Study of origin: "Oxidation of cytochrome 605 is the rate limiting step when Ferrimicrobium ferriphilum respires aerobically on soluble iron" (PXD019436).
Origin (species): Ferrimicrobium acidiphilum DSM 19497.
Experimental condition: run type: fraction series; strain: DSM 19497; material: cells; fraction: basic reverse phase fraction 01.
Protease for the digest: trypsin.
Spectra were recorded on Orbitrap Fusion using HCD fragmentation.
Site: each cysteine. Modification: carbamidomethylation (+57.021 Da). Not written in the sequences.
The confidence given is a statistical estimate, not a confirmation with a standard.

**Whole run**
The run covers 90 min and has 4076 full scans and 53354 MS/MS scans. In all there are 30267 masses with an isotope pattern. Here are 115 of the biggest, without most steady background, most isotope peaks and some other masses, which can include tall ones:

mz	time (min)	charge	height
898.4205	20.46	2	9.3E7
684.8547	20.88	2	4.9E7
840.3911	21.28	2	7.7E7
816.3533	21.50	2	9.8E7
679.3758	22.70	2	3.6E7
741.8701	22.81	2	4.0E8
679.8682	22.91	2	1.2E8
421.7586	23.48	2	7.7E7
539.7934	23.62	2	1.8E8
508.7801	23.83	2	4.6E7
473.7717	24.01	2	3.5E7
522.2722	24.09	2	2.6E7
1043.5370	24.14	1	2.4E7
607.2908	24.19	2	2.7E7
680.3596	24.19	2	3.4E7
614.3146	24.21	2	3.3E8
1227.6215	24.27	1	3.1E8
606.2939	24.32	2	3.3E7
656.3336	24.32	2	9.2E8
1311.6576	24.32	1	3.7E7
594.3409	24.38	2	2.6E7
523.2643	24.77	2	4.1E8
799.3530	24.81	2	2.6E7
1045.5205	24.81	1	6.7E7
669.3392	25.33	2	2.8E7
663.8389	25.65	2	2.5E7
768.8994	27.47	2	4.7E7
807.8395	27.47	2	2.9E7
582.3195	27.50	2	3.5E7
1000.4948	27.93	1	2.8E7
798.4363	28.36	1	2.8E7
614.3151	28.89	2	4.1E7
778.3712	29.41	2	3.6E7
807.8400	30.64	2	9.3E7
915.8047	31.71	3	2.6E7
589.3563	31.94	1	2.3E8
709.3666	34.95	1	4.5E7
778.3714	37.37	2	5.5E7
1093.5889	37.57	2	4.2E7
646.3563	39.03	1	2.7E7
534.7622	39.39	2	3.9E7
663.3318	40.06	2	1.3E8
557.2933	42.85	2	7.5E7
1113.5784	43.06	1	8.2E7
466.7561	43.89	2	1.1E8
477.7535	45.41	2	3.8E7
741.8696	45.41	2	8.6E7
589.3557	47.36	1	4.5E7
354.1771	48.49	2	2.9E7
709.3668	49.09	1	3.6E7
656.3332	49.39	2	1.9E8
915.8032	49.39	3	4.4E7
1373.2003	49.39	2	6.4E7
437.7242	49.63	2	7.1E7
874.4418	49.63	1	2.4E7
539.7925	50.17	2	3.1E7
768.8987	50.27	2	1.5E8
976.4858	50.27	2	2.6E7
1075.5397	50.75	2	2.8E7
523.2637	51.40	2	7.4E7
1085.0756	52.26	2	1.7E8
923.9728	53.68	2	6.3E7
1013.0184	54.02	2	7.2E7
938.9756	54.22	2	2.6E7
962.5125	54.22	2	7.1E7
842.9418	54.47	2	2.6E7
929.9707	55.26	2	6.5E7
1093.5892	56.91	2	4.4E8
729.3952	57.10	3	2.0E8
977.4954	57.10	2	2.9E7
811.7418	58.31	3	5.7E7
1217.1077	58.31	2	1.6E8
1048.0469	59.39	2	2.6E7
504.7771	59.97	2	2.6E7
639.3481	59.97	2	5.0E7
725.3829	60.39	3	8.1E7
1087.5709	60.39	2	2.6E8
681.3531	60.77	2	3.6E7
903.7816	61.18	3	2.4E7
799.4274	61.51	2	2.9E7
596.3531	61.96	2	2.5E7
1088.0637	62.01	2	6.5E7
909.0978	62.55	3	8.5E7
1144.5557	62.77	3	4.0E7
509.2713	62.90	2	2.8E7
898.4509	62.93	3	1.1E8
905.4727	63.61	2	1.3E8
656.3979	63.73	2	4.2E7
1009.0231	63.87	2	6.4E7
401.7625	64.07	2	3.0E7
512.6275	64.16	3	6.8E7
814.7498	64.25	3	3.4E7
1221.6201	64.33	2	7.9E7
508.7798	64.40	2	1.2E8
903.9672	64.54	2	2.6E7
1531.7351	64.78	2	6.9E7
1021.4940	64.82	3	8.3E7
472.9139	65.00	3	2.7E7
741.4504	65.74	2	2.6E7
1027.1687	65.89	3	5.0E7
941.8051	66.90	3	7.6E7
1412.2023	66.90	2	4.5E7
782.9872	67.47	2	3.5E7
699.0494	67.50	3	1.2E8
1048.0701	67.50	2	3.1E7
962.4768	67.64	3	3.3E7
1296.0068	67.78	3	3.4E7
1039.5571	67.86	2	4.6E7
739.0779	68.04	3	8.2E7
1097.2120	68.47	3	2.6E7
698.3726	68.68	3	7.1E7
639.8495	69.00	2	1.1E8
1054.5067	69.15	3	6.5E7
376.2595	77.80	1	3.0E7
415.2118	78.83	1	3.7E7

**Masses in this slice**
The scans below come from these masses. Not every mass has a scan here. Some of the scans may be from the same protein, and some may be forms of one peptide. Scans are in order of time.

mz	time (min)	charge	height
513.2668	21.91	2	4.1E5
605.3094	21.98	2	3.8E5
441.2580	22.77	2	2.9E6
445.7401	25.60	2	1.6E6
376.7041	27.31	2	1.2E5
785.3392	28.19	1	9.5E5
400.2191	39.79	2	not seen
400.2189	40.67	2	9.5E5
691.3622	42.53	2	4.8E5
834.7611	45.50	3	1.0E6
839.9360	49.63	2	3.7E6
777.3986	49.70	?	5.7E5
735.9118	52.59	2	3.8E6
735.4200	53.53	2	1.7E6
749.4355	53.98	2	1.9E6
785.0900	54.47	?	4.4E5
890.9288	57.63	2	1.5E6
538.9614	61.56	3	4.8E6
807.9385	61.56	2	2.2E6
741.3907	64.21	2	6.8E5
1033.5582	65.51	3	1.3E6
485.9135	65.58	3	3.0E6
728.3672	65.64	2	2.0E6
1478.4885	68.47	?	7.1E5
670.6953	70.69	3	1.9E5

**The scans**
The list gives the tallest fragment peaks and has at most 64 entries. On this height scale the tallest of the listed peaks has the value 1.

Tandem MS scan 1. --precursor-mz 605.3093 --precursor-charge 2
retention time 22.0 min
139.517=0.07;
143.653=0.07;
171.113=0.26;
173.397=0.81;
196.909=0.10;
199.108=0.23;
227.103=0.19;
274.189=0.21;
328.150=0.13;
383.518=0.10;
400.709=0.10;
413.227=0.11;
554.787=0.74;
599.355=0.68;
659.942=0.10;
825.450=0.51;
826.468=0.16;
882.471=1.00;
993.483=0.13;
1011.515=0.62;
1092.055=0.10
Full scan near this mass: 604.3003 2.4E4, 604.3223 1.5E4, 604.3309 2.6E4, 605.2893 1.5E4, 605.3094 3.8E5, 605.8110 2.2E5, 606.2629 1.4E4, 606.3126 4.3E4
Proposed peptide: no confident match

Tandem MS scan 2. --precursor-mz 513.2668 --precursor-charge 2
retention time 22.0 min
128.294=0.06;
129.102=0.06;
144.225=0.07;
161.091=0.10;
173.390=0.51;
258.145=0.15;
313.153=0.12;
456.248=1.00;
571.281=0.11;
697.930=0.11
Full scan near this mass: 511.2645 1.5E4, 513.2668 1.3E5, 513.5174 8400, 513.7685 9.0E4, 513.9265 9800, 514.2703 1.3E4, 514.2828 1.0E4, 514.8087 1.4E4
Proposed peptide: GVTPSQPPTAA
Chance of being right: 0.75
Could also be: anything else, probability 0.25
Source protein: Uncharacterized protein (FEAC_00890, A0A0D8FYY8), if the peptide is right
Ion assignments: y2 (161.091); y5 (456.248); b3 (258.145); a2 (129.102); internal PSQ (313.153)

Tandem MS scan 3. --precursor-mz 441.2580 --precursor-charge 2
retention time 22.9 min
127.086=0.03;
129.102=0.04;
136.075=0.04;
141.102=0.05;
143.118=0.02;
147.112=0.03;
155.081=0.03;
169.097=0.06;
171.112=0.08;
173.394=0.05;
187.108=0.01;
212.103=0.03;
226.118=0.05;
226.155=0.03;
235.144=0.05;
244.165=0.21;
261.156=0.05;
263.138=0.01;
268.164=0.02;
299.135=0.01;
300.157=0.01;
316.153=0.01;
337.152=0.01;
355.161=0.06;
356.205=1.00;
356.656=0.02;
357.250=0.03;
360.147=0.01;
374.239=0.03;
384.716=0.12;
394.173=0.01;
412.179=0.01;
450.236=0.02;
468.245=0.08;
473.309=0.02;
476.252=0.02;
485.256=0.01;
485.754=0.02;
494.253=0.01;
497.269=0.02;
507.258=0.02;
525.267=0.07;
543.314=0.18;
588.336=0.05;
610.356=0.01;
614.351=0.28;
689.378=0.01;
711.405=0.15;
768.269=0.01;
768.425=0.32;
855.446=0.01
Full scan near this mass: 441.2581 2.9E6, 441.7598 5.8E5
Proposed peptide: LGPAGEIPK
Chance of being right: 0.99
Source protein: Uncharacterized protein (FEAC_23670, A0A0D8FRH9)
Ion assignments: y1 (147.112); y2 (244.165); y3 (357.250); y5 (543.314); y6 (614.351); y7 (711.405); y7²⁺ (356.205); y8 (768.425); y8²⁺ (384.716); b2 (171.112); b3 (268.164); b6 (525.267); y1-H2O (129.102); y2-H2O (226.155); b6-H2O (507.258); a2 (143.118); a6 (497.269); internal GP-CO (127.086); internal PA-CO (141.102); internal GP (155.081); internal PA (169.097); internal GPA (226.118); internal GEI (300.157); internal PAGE (355.161); internal PAGEI (468.245)

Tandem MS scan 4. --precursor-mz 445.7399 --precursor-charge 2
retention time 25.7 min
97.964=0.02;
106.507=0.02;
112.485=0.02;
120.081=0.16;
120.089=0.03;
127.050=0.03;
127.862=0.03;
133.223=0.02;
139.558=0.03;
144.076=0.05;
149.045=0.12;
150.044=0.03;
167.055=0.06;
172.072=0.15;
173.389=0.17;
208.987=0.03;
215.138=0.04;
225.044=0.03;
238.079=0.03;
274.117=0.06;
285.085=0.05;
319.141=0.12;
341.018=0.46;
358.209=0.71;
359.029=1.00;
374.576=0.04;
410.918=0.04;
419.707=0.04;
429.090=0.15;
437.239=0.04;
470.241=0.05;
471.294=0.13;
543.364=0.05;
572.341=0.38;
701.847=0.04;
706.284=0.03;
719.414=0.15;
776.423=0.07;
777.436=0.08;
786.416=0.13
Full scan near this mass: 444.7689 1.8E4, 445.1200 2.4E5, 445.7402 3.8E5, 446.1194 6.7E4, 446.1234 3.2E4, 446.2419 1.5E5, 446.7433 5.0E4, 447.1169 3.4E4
Proposed peptide: NGFTLPGGK
Chance of being right: 0.99
Source protein: Uncharacterized protein (FEAC_00890, A0A0D8FYY8)
Ion assignments: y4 (358.209); y5 (471.294); y6 (572.341); y7 (719.414); y8 (776.423); b2 (172.072); b3 (319.141); a2 (144.076); Imm-F (120.081)

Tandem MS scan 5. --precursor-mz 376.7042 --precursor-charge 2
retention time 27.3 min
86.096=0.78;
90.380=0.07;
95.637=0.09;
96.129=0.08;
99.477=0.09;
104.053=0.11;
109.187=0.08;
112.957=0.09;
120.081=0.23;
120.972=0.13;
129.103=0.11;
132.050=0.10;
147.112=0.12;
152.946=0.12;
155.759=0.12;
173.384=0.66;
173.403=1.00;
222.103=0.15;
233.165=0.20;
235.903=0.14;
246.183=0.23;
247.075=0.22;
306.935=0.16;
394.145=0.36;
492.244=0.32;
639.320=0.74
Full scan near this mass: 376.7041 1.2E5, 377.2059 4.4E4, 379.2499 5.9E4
Proposed peptide: unassigned

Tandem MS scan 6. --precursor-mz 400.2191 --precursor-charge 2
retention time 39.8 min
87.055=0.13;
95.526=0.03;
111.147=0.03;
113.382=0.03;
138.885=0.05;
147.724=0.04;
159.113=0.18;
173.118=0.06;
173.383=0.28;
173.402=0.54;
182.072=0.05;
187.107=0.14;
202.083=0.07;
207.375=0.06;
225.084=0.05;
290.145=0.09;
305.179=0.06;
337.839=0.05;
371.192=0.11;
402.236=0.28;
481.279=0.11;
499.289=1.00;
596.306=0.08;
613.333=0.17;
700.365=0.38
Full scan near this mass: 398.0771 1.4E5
Proposed peptide: VSNPPGTK
Chance of being right: 0.99
Source protein: Leucine-binding protein domain-containing protein (FEAC_21700, A0A0D8FSZ8)
Ion assignments: y4 (402.236); y5 (499.289); y6 (613.333); y7 (700.365); b2 (187.107); y5-H2O (481.279); y6-NH3 (596.306); a2 (159.113); internal SN (202.083); Imm-N (87.055)

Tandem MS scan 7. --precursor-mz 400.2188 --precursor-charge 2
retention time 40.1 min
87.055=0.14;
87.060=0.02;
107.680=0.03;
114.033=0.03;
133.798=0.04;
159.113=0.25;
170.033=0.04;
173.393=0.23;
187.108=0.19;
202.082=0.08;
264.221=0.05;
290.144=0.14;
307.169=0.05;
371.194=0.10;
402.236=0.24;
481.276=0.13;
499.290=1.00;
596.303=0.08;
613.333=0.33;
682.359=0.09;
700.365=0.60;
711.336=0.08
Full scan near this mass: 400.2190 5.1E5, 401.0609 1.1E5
Same precursor as scan 6 and at about the same time. Shared peaks include that scan's b2, y4, y5, y6 and y7.
Proposed peptide: VSNPPGTK
Chance of being right: 0.99
Source protein: Leucine-binding protein domain-containing protein (FEAC_21700, A0A0D8FSZ8)
Ion assignments: y4 (402.236); y5 (499.290); y6 (613.333); y6²⁺ (307.169); y7 (700.365); b2 (187.108); y5-H2O (481.276); y6-NH3 (596.303); y7-H2O (682.359); a2 (159.113); internal SN (202.082); Imm-N (87.055)

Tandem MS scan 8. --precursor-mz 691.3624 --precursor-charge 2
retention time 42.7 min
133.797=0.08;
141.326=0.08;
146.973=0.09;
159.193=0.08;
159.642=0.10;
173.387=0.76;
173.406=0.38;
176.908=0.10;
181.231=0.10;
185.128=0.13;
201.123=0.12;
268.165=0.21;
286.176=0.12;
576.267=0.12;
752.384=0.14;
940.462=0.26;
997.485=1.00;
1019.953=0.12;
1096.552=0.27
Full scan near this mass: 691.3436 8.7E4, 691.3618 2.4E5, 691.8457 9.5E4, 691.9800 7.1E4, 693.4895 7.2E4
Proposed peptide: LATVGSTSTSTGTAK
Chance of being right: 0.90
Source protein: Uncharacterized protein (FEAC_00890, A0A0D8FYY8)
Ion assignments: y8 (752.384); y10 (940.462); y11 (997.485); y12 (1096.552); b2 (185.128); b3 (286.176); y2-NH3 (201.123); b3-H2O (268.165)

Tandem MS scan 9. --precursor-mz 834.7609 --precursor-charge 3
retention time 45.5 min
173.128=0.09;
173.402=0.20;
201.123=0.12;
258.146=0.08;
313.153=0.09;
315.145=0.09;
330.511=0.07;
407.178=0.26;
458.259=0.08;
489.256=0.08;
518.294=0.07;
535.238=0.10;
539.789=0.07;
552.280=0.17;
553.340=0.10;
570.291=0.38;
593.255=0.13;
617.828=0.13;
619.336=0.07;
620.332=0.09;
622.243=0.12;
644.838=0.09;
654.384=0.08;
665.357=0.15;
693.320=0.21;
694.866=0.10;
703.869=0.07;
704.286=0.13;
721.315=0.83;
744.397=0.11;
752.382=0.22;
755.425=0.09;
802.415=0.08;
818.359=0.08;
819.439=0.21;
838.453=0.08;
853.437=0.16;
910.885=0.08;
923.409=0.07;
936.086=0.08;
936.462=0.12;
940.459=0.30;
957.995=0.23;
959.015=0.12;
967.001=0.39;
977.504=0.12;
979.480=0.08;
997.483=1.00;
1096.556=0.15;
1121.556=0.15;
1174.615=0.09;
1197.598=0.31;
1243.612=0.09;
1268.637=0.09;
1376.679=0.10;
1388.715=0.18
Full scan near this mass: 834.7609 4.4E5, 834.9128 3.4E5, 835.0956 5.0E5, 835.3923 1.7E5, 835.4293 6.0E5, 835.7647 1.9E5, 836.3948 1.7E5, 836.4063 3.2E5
Against scan 8, the neutral mass is about 1120.55 Da heavier. Recurring here: scan 8's y8, y10, y11 and y12.
Proposed peptide: GVTPSQPPTAANLATVGSTSTSTGTAK
Chance of being right: 0.90
Source protein: Uncharacterized protein (FEAC_00890, A0A0D8FYY8)
Ion assignments: y7 (665.357); y8 (752.382); y9 (853.437); y10 (940.459); y11 (997.483); y12 (1096.556); y13 (1197.598); y14 (1268.637); y21²⁺ (967.001); b3 (258.146); b6 (570.291); b12 (1121.556); y2-NH3 (201.123); y11-H2O (979.480); y21-H2O²⁺ (957.995); b6-H2O (552.280); b15-H2O (1388.715); internal PSQ (313.153)

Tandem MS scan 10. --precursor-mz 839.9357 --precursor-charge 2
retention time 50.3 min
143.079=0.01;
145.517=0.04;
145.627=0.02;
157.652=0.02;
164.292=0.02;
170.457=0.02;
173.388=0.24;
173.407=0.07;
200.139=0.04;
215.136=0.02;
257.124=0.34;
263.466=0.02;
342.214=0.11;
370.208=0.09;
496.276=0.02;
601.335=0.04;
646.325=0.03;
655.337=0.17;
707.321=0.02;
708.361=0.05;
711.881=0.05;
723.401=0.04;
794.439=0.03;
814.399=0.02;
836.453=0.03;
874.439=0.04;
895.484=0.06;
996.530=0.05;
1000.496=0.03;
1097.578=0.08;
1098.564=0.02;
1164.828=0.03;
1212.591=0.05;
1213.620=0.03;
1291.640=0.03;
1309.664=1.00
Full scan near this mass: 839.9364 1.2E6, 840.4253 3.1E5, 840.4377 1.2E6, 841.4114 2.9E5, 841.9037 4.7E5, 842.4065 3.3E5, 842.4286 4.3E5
Proposed peptide: no reliable match

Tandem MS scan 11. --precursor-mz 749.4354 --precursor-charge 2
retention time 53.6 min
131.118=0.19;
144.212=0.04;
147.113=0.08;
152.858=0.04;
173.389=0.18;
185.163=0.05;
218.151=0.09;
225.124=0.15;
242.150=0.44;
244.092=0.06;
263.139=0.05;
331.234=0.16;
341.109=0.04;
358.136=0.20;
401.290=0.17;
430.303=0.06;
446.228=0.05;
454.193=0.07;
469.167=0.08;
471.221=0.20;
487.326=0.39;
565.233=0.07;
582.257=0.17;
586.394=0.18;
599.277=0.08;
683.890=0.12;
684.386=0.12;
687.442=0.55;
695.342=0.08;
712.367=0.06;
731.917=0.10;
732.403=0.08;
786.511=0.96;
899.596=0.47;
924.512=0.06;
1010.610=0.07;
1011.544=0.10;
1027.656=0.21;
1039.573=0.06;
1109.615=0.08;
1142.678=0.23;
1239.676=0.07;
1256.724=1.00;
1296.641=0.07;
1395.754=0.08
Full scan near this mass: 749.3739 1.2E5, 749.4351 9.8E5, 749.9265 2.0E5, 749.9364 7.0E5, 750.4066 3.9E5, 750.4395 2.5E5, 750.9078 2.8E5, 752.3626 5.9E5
Proposed peptide: LQNDQIVTVGVLAK
Chance of being right: 0.99
Source protein: Uncharacterized protein (FEAC_00890, A0A0D8FYY8)
Ion assignments: y1 (147.113); y2 (218.151); y3 (331.234); y4 (430.303); y5 (487.326); y6 (586.394); y7 (687.442); y8 (786.511); y9 (899.596); y10 (1027.656); y11 (1142.678); y12 (1256.724); b2 (242.150); b4 (471.221); b5 (599.277); b6 (712.367); b9 (1011.544); y13-H2O²⁺ (683.890); y13-NH3²⁺ (684.386); b2-NH3 (225.124); b4-NH3 (454.193); b5-NH3 (582.257); b6-NH3 (695.342); internal DQ (244.092); internal QND (358.136)

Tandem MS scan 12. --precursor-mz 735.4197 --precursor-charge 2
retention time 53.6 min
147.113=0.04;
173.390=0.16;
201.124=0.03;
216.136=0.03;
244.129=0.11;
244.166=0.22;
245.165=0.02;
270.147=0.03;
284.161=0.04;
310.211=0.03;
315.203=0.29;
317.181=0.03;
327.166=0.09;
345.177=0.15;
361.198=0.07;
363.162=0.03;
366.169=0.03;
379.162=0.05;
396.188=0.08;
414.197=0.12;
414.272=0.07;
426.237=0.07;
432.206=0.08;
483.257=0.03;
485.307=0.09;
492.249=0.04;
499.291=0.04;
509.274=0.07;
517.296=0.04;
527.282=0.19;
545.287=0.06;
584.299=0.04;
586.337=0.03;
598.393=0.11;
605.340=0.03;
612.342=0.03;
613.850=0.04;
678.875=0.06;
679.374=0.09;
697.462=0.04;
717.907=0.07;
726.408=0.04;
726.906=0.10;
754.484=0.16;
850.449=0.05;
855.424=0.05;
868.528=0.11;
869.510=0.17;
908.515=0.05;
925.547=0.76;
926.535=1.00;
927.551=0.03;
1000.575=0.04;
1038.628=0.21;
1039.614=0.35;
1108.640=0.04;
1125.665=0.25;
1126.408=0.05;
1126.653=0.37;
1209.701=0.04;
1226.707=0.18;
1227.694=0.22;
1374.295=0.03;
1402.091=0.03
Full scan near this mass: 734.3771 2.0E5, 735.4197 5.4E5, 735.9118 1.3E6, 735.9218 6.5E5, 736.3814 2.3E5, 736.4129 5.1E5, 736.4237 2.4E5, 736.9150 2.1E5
Proposed peptide: SGVTSLGNGVLAVAPK
Chance of being right: 0.99
Source protein: Uncharacterized protein (FEAC_00890, A0A0D8FYY8)
Ion assignments: y1 (147.113); y2 (244.166); y3 (315.203); y4 (414.272); y5 (485.307); y6 (598.393); y7 (697.462); y8 (754.484); y9 (868.528); y10 (925.547); y11 (1038.628); y12 (1125.665); y13 (1226.707); b3 (244.129); b4 (345.177); b5 (432.206); b6 (545.287); y10-NH3 (908.515); y12-NH3 (1108.640); y13-NH3 (1209.701); y13-NH3²⁺ (605.340); b4-H2O (327.166); b5-H2O (414.197); b6-H2O (527.282); b7-H2O (584.299); b10-NH3 (855.424); a3 (216.136); a4 (317.181); a6 (517.296); precursor-H2O²⁺ (726.408); precursor-NH3²⁺ (726.906); internal VT (201.124)

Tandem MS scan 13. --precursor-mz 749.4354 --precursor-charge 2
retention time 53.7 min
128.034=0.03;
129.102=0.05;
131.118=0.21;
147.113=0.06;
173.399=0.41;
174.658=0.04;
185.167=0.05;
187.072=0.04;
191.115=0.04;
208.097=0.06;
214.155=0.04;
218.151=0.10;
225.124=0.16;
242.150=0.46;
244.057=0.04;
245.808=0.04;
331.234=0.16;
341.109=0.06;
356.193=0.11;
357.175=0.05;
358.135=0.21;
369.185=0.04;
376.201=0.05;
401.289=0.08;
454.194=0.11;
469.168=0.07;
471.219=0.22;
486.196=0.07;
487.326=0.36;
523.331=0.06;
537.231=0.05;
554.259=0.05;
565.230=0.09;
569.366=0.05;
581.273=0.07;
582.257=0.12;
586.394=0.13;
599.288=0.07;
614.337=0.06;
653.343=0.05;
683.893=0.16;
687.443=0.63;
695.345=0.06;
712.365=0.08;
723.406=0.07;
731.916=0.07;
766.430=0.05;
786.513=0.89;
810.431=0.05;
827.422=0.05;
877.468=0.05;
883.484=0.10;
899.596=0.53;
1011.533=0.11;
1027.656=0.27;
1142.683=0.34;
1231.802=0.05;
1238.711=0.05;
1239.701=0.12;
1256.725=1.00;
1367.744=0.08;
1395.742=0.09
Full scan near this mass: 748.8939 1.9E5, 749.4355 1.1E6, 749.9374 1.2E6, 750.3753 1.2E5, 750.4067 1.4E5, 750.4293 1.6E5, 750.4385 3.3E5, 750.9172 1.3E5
The same precursor as scan 11 and at about the same time. Shared peaks include that scan's y5, y6, y7, y8, y9, y10, y11 and y12.
Proposed peptide: LQNDQIVTVGVLAK
Chance of being right: 0.99
Source protein: Uncharacterized protein (FEAC_00890, A0A0D8FYY8)
Ion assignments: y1 (147.113); y2 (218.151); y3 (331.234); y5 (487.326); y6 (586.394); y7 (687.443); y8 (786.513); y9 (899.596); y10 (1027.656); y11 (1142.683); y12 (1256.725); b2 (242.150); b3 (356.193); b4 (471.219); b6 (712.365); y1-H2O (129.102); y6-NH3 (569.366); y12-H2O (1238.711); y12-NH3 (1239.701); y13-NH3 (1367.744); y13-H2O²⁺ (683.893); b2-NH3 (225.124); b4-NH3 (454.194); b5-H2O (581.273); b5-NH3 (582.257); b6-NH3 (695.345); a2 (214.155); internal DQI (357.175); internal QND (358.135); internal QNDQ (486.196)

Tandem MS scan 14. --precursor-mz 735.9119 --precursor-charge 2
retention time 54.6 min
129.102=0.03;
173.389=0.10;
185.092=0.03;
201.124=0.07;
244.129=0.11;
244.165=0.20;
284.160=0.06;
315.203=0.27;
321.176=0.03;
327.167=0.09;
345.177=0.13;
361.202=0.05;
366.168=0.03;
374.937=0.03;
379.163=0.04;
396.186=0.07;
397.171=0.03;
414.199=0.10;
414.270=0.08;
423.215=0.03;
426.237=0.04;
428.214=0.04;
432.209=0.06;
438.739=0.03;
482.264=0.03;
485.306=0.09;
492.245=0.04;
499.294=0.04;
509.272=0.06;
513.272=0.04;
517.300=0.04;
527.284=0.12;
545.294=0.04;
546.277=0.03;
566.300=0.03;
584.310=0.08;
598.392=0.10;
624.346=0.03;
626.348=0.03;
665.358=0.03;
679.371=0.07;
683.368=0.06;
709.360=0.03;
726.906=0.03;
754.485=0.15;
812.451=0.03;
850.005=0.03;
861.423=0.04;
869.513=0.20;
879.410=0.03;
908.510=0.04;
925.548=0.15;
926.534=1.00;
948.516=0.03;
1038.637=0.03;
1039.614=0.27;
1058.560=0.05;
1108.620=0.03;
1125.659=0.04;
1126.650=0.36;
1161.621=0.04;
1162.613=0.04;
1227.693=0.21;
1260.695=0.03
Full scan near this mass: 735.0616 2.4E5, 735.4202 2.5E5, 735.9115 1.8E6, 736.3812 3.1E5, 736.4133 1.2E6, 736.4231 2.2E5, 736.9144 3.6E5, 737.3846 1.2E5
Compared with scan 12, this peptide measures about 0.98 Da heavier. Recurring here: scan 12's b5, b6, y2, y3, y4, y5, y6 and y8. Moved by the same mass: scan 12's y9 to 869.513, y10 to 926.534, y11 to 1039.614, y12 to 1126.650, y13 to 1227.693.
Proposed peptide: SGVTSLGN(+0.98)GVLAVAPK
Chance of being right: 0.99
Source protein: Uncharacterized protein (FEAC_00890, A0A0D8FYY8)
Ion assignments: y2 (244.165); y3 (315.203); y4 (414.270); y5 (485.306); y6 (598.392); y8 (754.485); y9 (869.513); y10 (926.534); y11 (1039.614); y12 (1126.650); y13 (1227.693); b3 (244.129); b4 (345.177); b5 (432.209); b6 (545.294); y1-H2O (129.102); b4-H2O (327.167); b5-H2O (414.199); b6-H2O (527.284); b7-H2O (584.310); a6 (517.300); precursor-H2O²⁺ (726.906); internal VT (201.124)

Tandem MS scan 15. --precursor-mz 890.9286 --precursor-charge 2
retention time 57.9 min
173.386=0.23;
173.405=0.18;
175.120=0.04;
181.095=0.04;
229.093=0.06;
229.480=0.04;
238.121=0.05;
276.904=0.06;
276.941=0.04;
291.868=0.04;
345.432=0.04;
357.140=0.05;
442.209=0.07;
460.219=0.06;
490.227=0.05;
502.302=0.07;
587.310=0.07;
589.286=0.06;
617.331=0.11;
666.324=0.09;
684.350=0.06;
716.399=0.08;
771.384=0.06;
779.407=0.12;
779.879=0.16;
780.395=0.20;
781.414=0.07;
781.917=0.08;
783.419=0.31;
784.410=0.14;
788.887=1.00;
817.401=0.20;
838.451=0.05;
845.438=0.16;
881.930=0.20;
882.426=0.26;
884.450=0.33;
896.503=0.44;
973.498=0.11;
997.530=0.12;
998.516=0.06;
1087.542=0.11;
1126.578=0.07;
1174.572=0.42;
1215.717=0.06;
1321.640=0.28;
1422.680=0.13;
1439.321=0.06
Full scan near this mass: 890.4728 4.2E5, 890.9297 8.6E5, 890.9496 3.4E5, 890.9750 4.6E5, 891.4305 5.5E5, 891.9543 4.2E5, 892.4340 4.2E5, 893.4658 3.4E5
Proposed peptide: FGPGTFSNQEVDDIVR
Chance of being right: 0.99
Source protein: Menaquinol-cytochrome c reductase cytochrome c subunit (qcrC, A0A0D8FWD7)
Ion assignments: y1 (175.120); y4 (502.302); y5 (617.331); y6 (716.399); y7 (845.438); y8 (973.498); y9 (1087.542); y10 (1174.572); y11 (1321.640); y12 (1422.680); y14²⁺ (788.887); y15²⁺ (817.401); b5 (460.219); y14-H2O²⁺ (779.879); b5-H2O (442.209); b6-H2O (589.286); precursor-H2O²⁺ (881.930); precursor-NH3²⁺ (882.426)

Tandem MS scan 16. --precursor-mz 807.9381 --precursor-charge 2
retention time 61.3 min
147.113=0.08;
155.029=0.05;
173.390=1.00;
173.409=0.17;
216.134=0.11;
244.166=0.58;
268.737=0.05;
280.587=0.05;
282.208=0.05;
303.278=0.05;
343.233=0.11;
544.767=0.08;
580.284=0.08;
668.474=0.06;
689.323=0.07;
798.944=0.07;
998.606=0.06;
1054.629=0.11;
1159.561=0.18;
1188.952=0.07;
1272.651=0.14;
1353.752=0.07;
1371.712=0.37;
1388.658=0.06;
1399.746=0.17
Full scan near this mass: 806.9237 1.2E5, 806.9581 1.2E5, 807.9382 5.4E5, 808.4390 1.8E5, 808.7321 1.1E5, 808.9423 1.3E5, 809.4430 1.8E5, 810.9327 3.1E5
Proposed peptide: SKSEEGANATLALVPK
Chance of being right: 0.99
Source protein: Uncharacterized protein (FEAC_00890, A0A0D8FYY8)
Ion assignments: y1 (147.113); y2 (244.166); y3 (343.233); y11 (1054.629); y14 (1399.746); b2 (216.134); b11²⁺ (544.767); b12 (1159.561); b12²⁺ (580.284); b13 (1272.651); b14 (1371.712)

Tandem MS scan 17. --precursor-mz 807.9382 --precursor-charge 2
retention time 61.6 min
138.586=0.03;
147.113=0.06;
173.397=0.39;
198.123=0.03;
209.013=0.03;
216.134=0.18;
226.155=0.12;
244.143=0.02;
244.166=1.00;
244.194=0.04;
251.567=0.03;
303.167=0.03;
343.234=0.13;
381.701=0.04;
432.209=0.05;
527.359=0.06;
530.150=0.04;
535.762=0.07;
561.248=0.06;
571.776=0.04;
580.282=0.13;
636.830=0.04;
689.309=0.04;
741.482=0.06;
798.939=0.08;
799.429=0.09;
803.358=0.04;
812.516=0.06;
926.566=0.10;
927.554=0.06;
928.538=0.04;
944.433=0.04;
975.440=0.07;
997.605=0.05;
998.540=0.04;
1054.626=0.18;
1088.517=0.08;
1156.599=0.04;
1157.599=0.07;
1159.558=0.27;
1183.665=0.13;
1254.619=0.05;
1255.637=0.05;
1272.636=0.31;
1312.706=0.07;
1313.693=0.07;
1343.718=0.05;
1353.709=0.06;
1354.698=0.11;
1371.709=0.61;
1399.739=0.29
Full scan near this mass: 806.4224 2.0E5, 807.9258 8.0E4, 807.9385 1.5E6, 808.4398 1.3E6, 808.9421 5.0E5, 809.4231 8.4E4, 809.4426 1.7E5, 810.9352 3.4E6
The same precursor as scan 16 and at about the same time. The peaks in common include that scan's b12²⁺, b13, b14, y1, y2, y3, y11 and y14.
Proposed peptide: SKSEEGANATLALVPK
Chance of being right: 0.99
Source protein: Uncharacterized protein (FEAC_00890, A0A0D8FYY8)
Ion assignments: y1 (147.113); y2 (244.166); y3 (343.234); y5 (527.359); y7 (741.482); y8 (812.516); y9 (926.566); y10 (997.605); y11 (1054.626); y12 (1183.665); y13 (1312.706); y14 (1399.739); b2 (216.134); b3 (303.167); b4 (432.209); b5 (561.248); b7 (689.309); b8 (803.358); b10 (975.440); b11 (1088.517); b12 (1159.558); b12²⁺ (580.282); b13 (1272.636); b13²⁺ (636.830); b14 (1371.709); y2-H2O (226.155); b2-H2O (198.123); b11-H2O²⁺ (535.762); b12-NH3²⁺ (571.776); b13-H2O (1254.619); b14-H2O (1353.709); b14-NH3 (1354.698); a14 (1343.718); precursor-H2O²⁺ (798.939); precursor-NH3²⁺ (799.429)

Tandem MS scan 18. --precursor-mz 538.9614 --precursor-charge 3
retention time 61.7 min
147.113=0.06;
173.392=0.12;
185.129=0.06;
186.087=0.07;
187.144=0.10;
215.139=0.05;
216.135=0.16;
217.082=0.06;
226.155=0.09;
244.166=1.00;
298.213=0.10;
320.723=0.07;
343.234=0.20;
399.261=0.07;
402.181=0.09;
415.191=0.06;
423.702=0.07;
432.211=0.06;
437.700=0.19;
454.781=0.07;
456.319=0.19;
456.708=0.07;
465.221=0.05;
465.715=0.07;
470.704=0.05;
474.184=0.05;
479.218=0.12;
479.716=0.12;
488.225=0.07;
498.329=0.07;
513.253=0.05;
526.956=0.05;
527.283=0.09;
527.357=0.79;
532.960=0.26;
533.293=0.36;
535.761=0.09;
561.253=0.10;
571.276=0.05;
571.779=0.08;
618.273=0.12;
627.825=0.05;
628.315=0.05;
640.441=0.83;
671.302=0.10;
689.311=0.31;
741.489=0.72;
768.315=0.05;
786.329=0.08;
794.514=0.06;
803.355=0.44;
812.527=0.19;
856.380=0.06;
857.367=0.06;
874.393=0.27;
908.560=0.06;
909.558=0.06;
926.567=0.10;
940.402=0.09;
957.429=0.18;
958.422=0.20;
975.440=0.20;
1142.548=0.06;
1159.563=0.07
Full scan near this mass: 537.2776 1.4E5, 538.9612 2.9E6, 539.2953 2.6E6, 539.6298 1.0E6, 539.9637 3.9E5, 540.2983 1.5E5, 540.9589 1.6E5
Same neutral mass as scan 17, in a different charge state and at about the same time. The peaks in common include that scan's b12, y1, y2, y3, y5, y7, y8 and y9.
Proposed peptide: SKSEEGANATLALVPK
Chance of being right: 0.99
Source protein: Uncharacterized protein (FEAC_00890, A0A0D8FYY8)
Ion assignments: y1 (147.113); y2 (244.166); y3 (343.234); y4 (456.319); y5 (527.357); y6 (640.441); y6²⁺ (320.723); y7 (741.489); y8 (812.527); y9 (926.567); b2 (216.135); b4 (432.211); b5 (561.253); b6 (618.273); b7 (689.311); b8 (803.355); b8²⁺ (402.181); b9 (874.393); b9²⁺ (437.700); b10 (975.440); b10²⁺ (488.225); b12 (1159.563); y2-H2O (226.155); y8-H2O (794.514); y9-H2O (908.560); y9-H2O²⁺ (454.781); b7-H2O (671.302); b8-NH3 (786.329); b9-H2O (856.380); b9-NH3 (857.367); b10-H2O (957.429); b10-NH3 (958.422); b10-H2O²⁺ (479.218); b11-H2O²⁺ (535.761); b12-H2O²⁺ (571.276); b13-H2O²⁺ (627.825); b13-NH3²⁺ (628.315); precursor-H2O³⁺ (532.960); precursor-NH3³⁺ (533.293); internal LA (185.129); internal AN (186.087); internal TL-CO (187.144); internal TL (215.139); internal SE (217.082); internal LAL (298.213); internal TLAL (399.261); b10-H2O²⁺+i (479.716); y9-H2O+i (909.558)

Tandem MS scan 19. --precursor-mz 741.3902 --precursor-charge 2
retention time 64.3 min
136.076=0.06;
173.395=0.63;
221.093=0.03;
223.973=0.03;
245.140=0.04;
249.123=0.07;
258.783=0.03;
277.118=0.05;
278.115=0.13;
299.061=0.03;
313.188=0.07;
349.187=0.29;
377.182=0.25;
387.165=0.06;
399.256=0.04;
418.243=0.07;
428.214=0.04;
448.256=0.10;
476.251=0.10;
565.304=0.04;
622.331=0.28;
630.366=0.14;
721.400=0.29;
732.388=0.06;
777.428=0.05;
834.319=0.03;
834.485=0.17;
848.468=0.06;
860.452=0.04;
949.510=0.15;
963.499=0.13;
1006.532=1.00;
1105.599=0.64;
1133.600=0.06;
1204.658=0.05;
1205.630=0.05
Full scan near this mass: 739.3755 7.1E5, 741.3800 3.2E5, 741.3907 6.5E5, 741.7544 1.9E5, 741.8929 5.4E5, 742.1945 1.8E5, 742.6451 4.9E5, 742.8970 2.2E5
Proposed peptide: YGGVVGDIVGFAATR
Chance of being right: 0.99
Source protein: DNA translocase SpoIIIE (spoIIIE, A0A0D8FYH9)
Ion assignments: y4 (418.243); y5 (565.304); y6 (622.331); y7 (721.400); y8 (834.485); y9 (949.510); y10 (1006.532); y11 (1105.599); b2 (221.093); b3 (278.115); b4 (377.182); b5 (476.251); b9 (860.452); a4 (349.187); a5 (448.256); precursor-H2O²⁺ (732.388); internal GGVV (313.188); Imm-Y (136.076)

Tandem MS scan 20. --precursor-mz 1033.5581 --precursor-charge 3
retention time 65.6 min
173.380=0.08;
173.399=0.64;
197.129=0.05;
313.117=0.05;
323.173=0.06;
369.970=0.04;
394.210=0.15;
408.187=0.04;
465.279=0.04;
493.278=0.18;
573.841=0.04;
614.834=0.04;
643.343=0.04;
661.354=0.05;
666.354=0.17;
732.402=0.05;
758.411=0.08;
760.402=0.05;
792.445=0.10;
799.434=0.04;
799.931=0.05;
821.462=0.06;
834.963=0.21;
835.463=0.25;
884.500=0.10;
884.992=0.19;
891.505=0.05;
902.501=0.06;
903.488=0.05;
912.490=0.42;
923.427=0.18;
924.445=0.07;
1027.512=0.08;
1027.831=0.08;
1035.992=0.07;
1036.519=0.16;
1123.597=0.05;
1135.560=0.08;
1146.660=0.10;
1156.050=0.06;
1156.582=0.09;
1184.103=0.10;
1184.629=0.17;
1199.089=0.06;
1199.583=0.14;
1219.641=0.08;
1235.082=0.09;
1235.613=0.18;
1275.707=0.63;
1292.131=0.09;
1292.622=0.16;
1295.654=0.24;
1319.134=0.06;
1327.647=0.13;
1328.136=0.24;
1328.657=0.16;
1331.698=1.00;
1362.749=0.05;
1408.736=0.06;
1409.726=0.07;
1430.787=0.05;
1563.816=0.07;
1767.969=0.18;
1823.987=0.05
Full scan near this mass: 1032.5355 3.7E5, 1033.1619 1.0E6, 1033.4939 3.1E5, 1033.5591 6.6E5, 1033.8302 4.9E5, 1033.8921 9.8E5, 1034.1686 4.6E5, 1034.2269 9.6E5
Proposed peptide: VHLSGGVGIGGVLEPPQAVPVVIGDDAFVGSR
Chance of being right: 0.90
Source protein: 2,3,4,5-tetrahydropyridine-2,6-dicarboxylate N-succinyltransferase (dapD, A0A0D8FWR3)
Ion assignments: y9 (923.427); y10 (1036.519); y11 (1135.560); y13 (1331.698); y13²⁺ (666.354); y14 (1430.787); y18 (1823.987); y18²⁺ (912.490); b13 (1146.660); b13²⁺ (573.841); b14 (1275.707); b17²⁺ (799.434); b18²⁺ (834.963); b19 (1767.969); b19²⁺ (884.500); y18-H2O²⁺ (903.488); internal VP (197.129); internal PPQ (323.173); internal PPQA (394.210); internal PPQAV (493.278); b17²⁺+i (799.931); b18²⁺+i (835.463)

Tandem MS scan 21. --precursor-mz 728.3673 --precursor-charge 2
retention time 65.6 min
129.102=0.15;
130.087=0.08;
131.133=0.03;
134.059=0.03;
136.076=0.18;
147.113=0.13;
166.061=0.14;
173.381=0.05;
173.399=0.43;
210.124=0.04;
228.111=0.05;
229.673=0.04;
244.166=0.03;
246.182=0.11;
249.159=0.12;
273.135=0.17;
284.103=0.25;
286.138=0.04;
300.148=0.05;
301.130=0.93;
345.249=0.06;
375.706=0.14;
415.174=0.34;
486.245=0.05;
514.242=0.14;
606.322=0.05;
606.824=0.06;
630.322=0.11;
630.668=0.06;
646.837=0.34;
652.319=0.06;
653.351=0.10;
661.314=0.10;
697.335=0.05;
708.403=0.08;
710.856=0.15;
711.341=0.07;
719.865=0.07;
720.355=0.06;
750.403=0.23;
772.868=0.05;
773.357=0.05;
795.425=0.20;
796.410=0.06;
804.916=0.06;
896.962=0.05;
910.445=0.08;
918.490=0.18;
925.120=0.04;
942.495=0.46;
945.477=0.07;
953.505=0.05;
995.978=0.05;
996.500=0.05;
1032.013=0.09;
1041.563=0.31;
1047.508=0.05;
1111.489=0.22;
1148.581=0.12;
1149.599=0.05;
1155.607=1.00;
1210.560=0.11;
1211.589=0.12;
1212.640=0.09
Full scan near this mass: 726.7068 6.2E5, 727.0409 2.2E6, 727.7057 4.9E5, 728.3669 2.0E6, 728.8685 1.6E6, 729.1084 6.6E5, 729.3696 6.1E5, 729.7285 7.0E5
Proposed peptide: YHNVFSSFEVVK
Chance of being right: 0.99
Source protein: Leucine-binding protein domain-containing protein (FEAC_21700, A0A0D8FSZ8)
Ion assignments: y1 (147.113); y2 (246.182); y3 (345.249); y7 (795.425); y8 (942.495); y9 (1041.563); y10 (1155.607); y11²⁺ (646.837); b2 (301.130); b3 (415.174); b4 (514.242); b5 (661.314); b9 (1111.489); b10 (1210.560); y1-H2O (129.102); y1-NH3 (130.087); a2 (273.135); a4 (486.245); Imm-Y (136.076)

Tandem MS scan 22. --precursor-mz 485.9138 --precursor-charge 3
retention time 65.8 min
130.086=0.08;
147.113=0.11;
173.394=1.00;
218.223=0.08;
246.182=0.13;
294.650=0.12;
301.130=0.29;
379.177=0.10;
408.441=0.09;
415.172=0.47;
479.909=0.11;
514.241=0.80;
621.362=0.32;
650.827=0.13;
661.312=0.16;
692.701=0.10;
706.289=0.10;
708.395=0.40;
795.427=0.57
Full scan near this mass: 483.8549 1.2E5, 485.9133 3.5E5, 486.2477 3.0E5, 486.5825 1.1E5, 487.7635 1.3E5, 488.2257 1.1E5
The same neutral mass as scan 21, in a different charge state and at about the same time. The peaks in common include that scan's b2, b3, b4, b5, y1, y2 and y7.
Proposed peptide: YHNVFSSFEVVK
Chance of being right: 0.99
Source protein: Leucine-binding protein domain-containing protein (FEAC_21700, A0A0D8FSZ8)
Ion assignments: y1 (147.113); y2 (246.182); y5 (621.362); y6 (708.395); y7 (795.427); b2 (301.130); b3 (415.172); b4 (514.241); b5 (661.312); y1-NH3 (130.086); precursor-H2O³⁺ (479.909)

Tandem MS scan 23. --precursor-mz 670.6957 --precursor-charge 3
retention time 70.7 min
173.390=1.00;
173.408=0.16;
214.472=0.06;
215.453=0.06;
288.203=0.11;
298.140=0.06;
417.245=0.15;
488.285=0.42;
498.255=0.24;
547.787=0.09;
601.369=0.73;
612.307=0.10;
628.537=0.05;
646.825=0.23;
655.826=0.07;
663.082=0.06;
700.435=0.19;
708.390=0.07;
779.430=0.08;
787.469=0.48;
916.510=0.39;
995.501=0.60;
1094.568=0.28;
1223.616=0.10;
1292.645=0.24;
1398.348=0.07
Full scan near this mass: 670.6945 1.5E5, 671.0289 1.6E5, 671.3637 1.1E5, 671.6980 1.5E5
Proposed peptide: VGLVHAMATDVESVLAELR
Chance of being right: 0.99
Source protein: DegV domain-containing protein (FEAC_18170, A0A0D8FT53)
Ion assignments: y2 (288.203); y3 (417.245); y4 (488.285); y5 (601.369); y6 (700.435); y7 (787.469); y8 (916.510); b7 (708.390); b8 (779.430); b10 (995.501); b10²⁺ (498.255); b11 (1094.568); b11²⁺ (547.787); b12 (1223.616); b12²⁺ (612.307); b13²⁺ (655.826); b13-H2O (1292.645); b13-H2O²⁺ (646.825)

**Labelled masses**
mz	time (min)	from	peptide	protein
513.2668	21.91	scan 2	GVTPSQPPTAA (uncertain)	Uncharacterized protein (A0A0D8FYY8), if the peptide is right
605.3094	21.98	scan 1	unassigned	-
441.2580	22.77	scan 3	LGPAGEIPK	Uncharacterized protein (A0A0D8FRH9)
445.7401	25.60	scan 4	NGFTLPGGK	Uncharacterized protein (A0A0D8FYY8)
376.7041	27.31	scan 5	unassigned	-
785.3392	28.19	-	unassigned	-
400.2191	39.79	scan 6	VSNPPGTK	Leucine-binding protein domain-containing protein (A0A0D8FSZ8)
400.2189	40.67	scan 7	VSNPPGTK	Leucine-binding protein domain-containing protein (A0A0D8FSZ8)
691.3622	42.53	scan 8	LATVGSTSTSTGTAK	Uncharacterized protein (A0A0D8FYY8)
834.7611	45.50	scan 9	GVTPSQPPTAANLATVGSTSTSTGTAK	Uncharacterized protein (A0A0D8FYY8)
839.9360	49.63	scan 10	unassigned	-
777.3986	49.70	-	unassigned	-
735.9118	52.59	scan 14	SGVTSLGN(+0.98)GVLAVAPK	Uncharacterized protein (A0A0D8FYY8)
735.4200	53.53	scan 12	SGVTSLGNGVLAVAPK	Uncharacterized protein (A0A0D8FYY8)
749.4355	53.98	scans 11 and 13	LQNDQIVTVGVLAK	Uncharacterized protein (A0A0D8FYY8)
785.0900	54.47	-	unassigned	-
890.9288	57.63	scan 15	FGPGTFSNQEVDDIVR	qcrC
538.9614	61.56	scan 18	SKSEEGANATLALVPK	Uncharacterized protein (A0A0D8FYY8)
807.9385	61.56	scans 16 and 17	SKSEEGANATLALVPK	Uncharacterized protein (A0A0D8FYY8)
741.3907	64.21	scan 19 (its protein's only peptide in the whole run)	YGGVVGDIVGFAATR	spoIIIE (rests on one peptide)
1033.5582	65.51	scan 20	VHLSGGVGIGGVLEPPQAVPVVIGDDAFVGSR	dapD
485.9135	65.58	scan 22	YHNVFSSFEVVK	Leucine-binding protein domain-containing protein (A0A0D8FSZ8)
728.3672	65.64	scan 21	YHNVFSSFEVVK	Leucine-binding protein domain-containing protein (A0A0D8FSZ8)
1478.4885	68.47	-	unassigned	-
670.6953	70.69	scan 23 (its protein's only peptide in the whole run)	VGLVHAMATDVESVLAELR	DegV domain-containing protein (A0A0D8FT53) (rests on one peptide)

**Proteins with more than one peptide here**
- Scans 4, 8, 9, 11, 12, 13, 14, 16, 17 and 18: 6 peptides of Uncharacterized protein (FEAC_00890, A0A0D8FYY8). These scans cover residues 95-126, 136-144 and 183-223 of its 254 residues. Scan 2 may belong here too.
- Scans 6, 7, 21 and 22: 2 peptides of Leucine-binding protein domain-containing protein (FEAC_21700, A0A0D8FSZ8). These scans cover residues 363-370 and 401-412 of its 434 residues.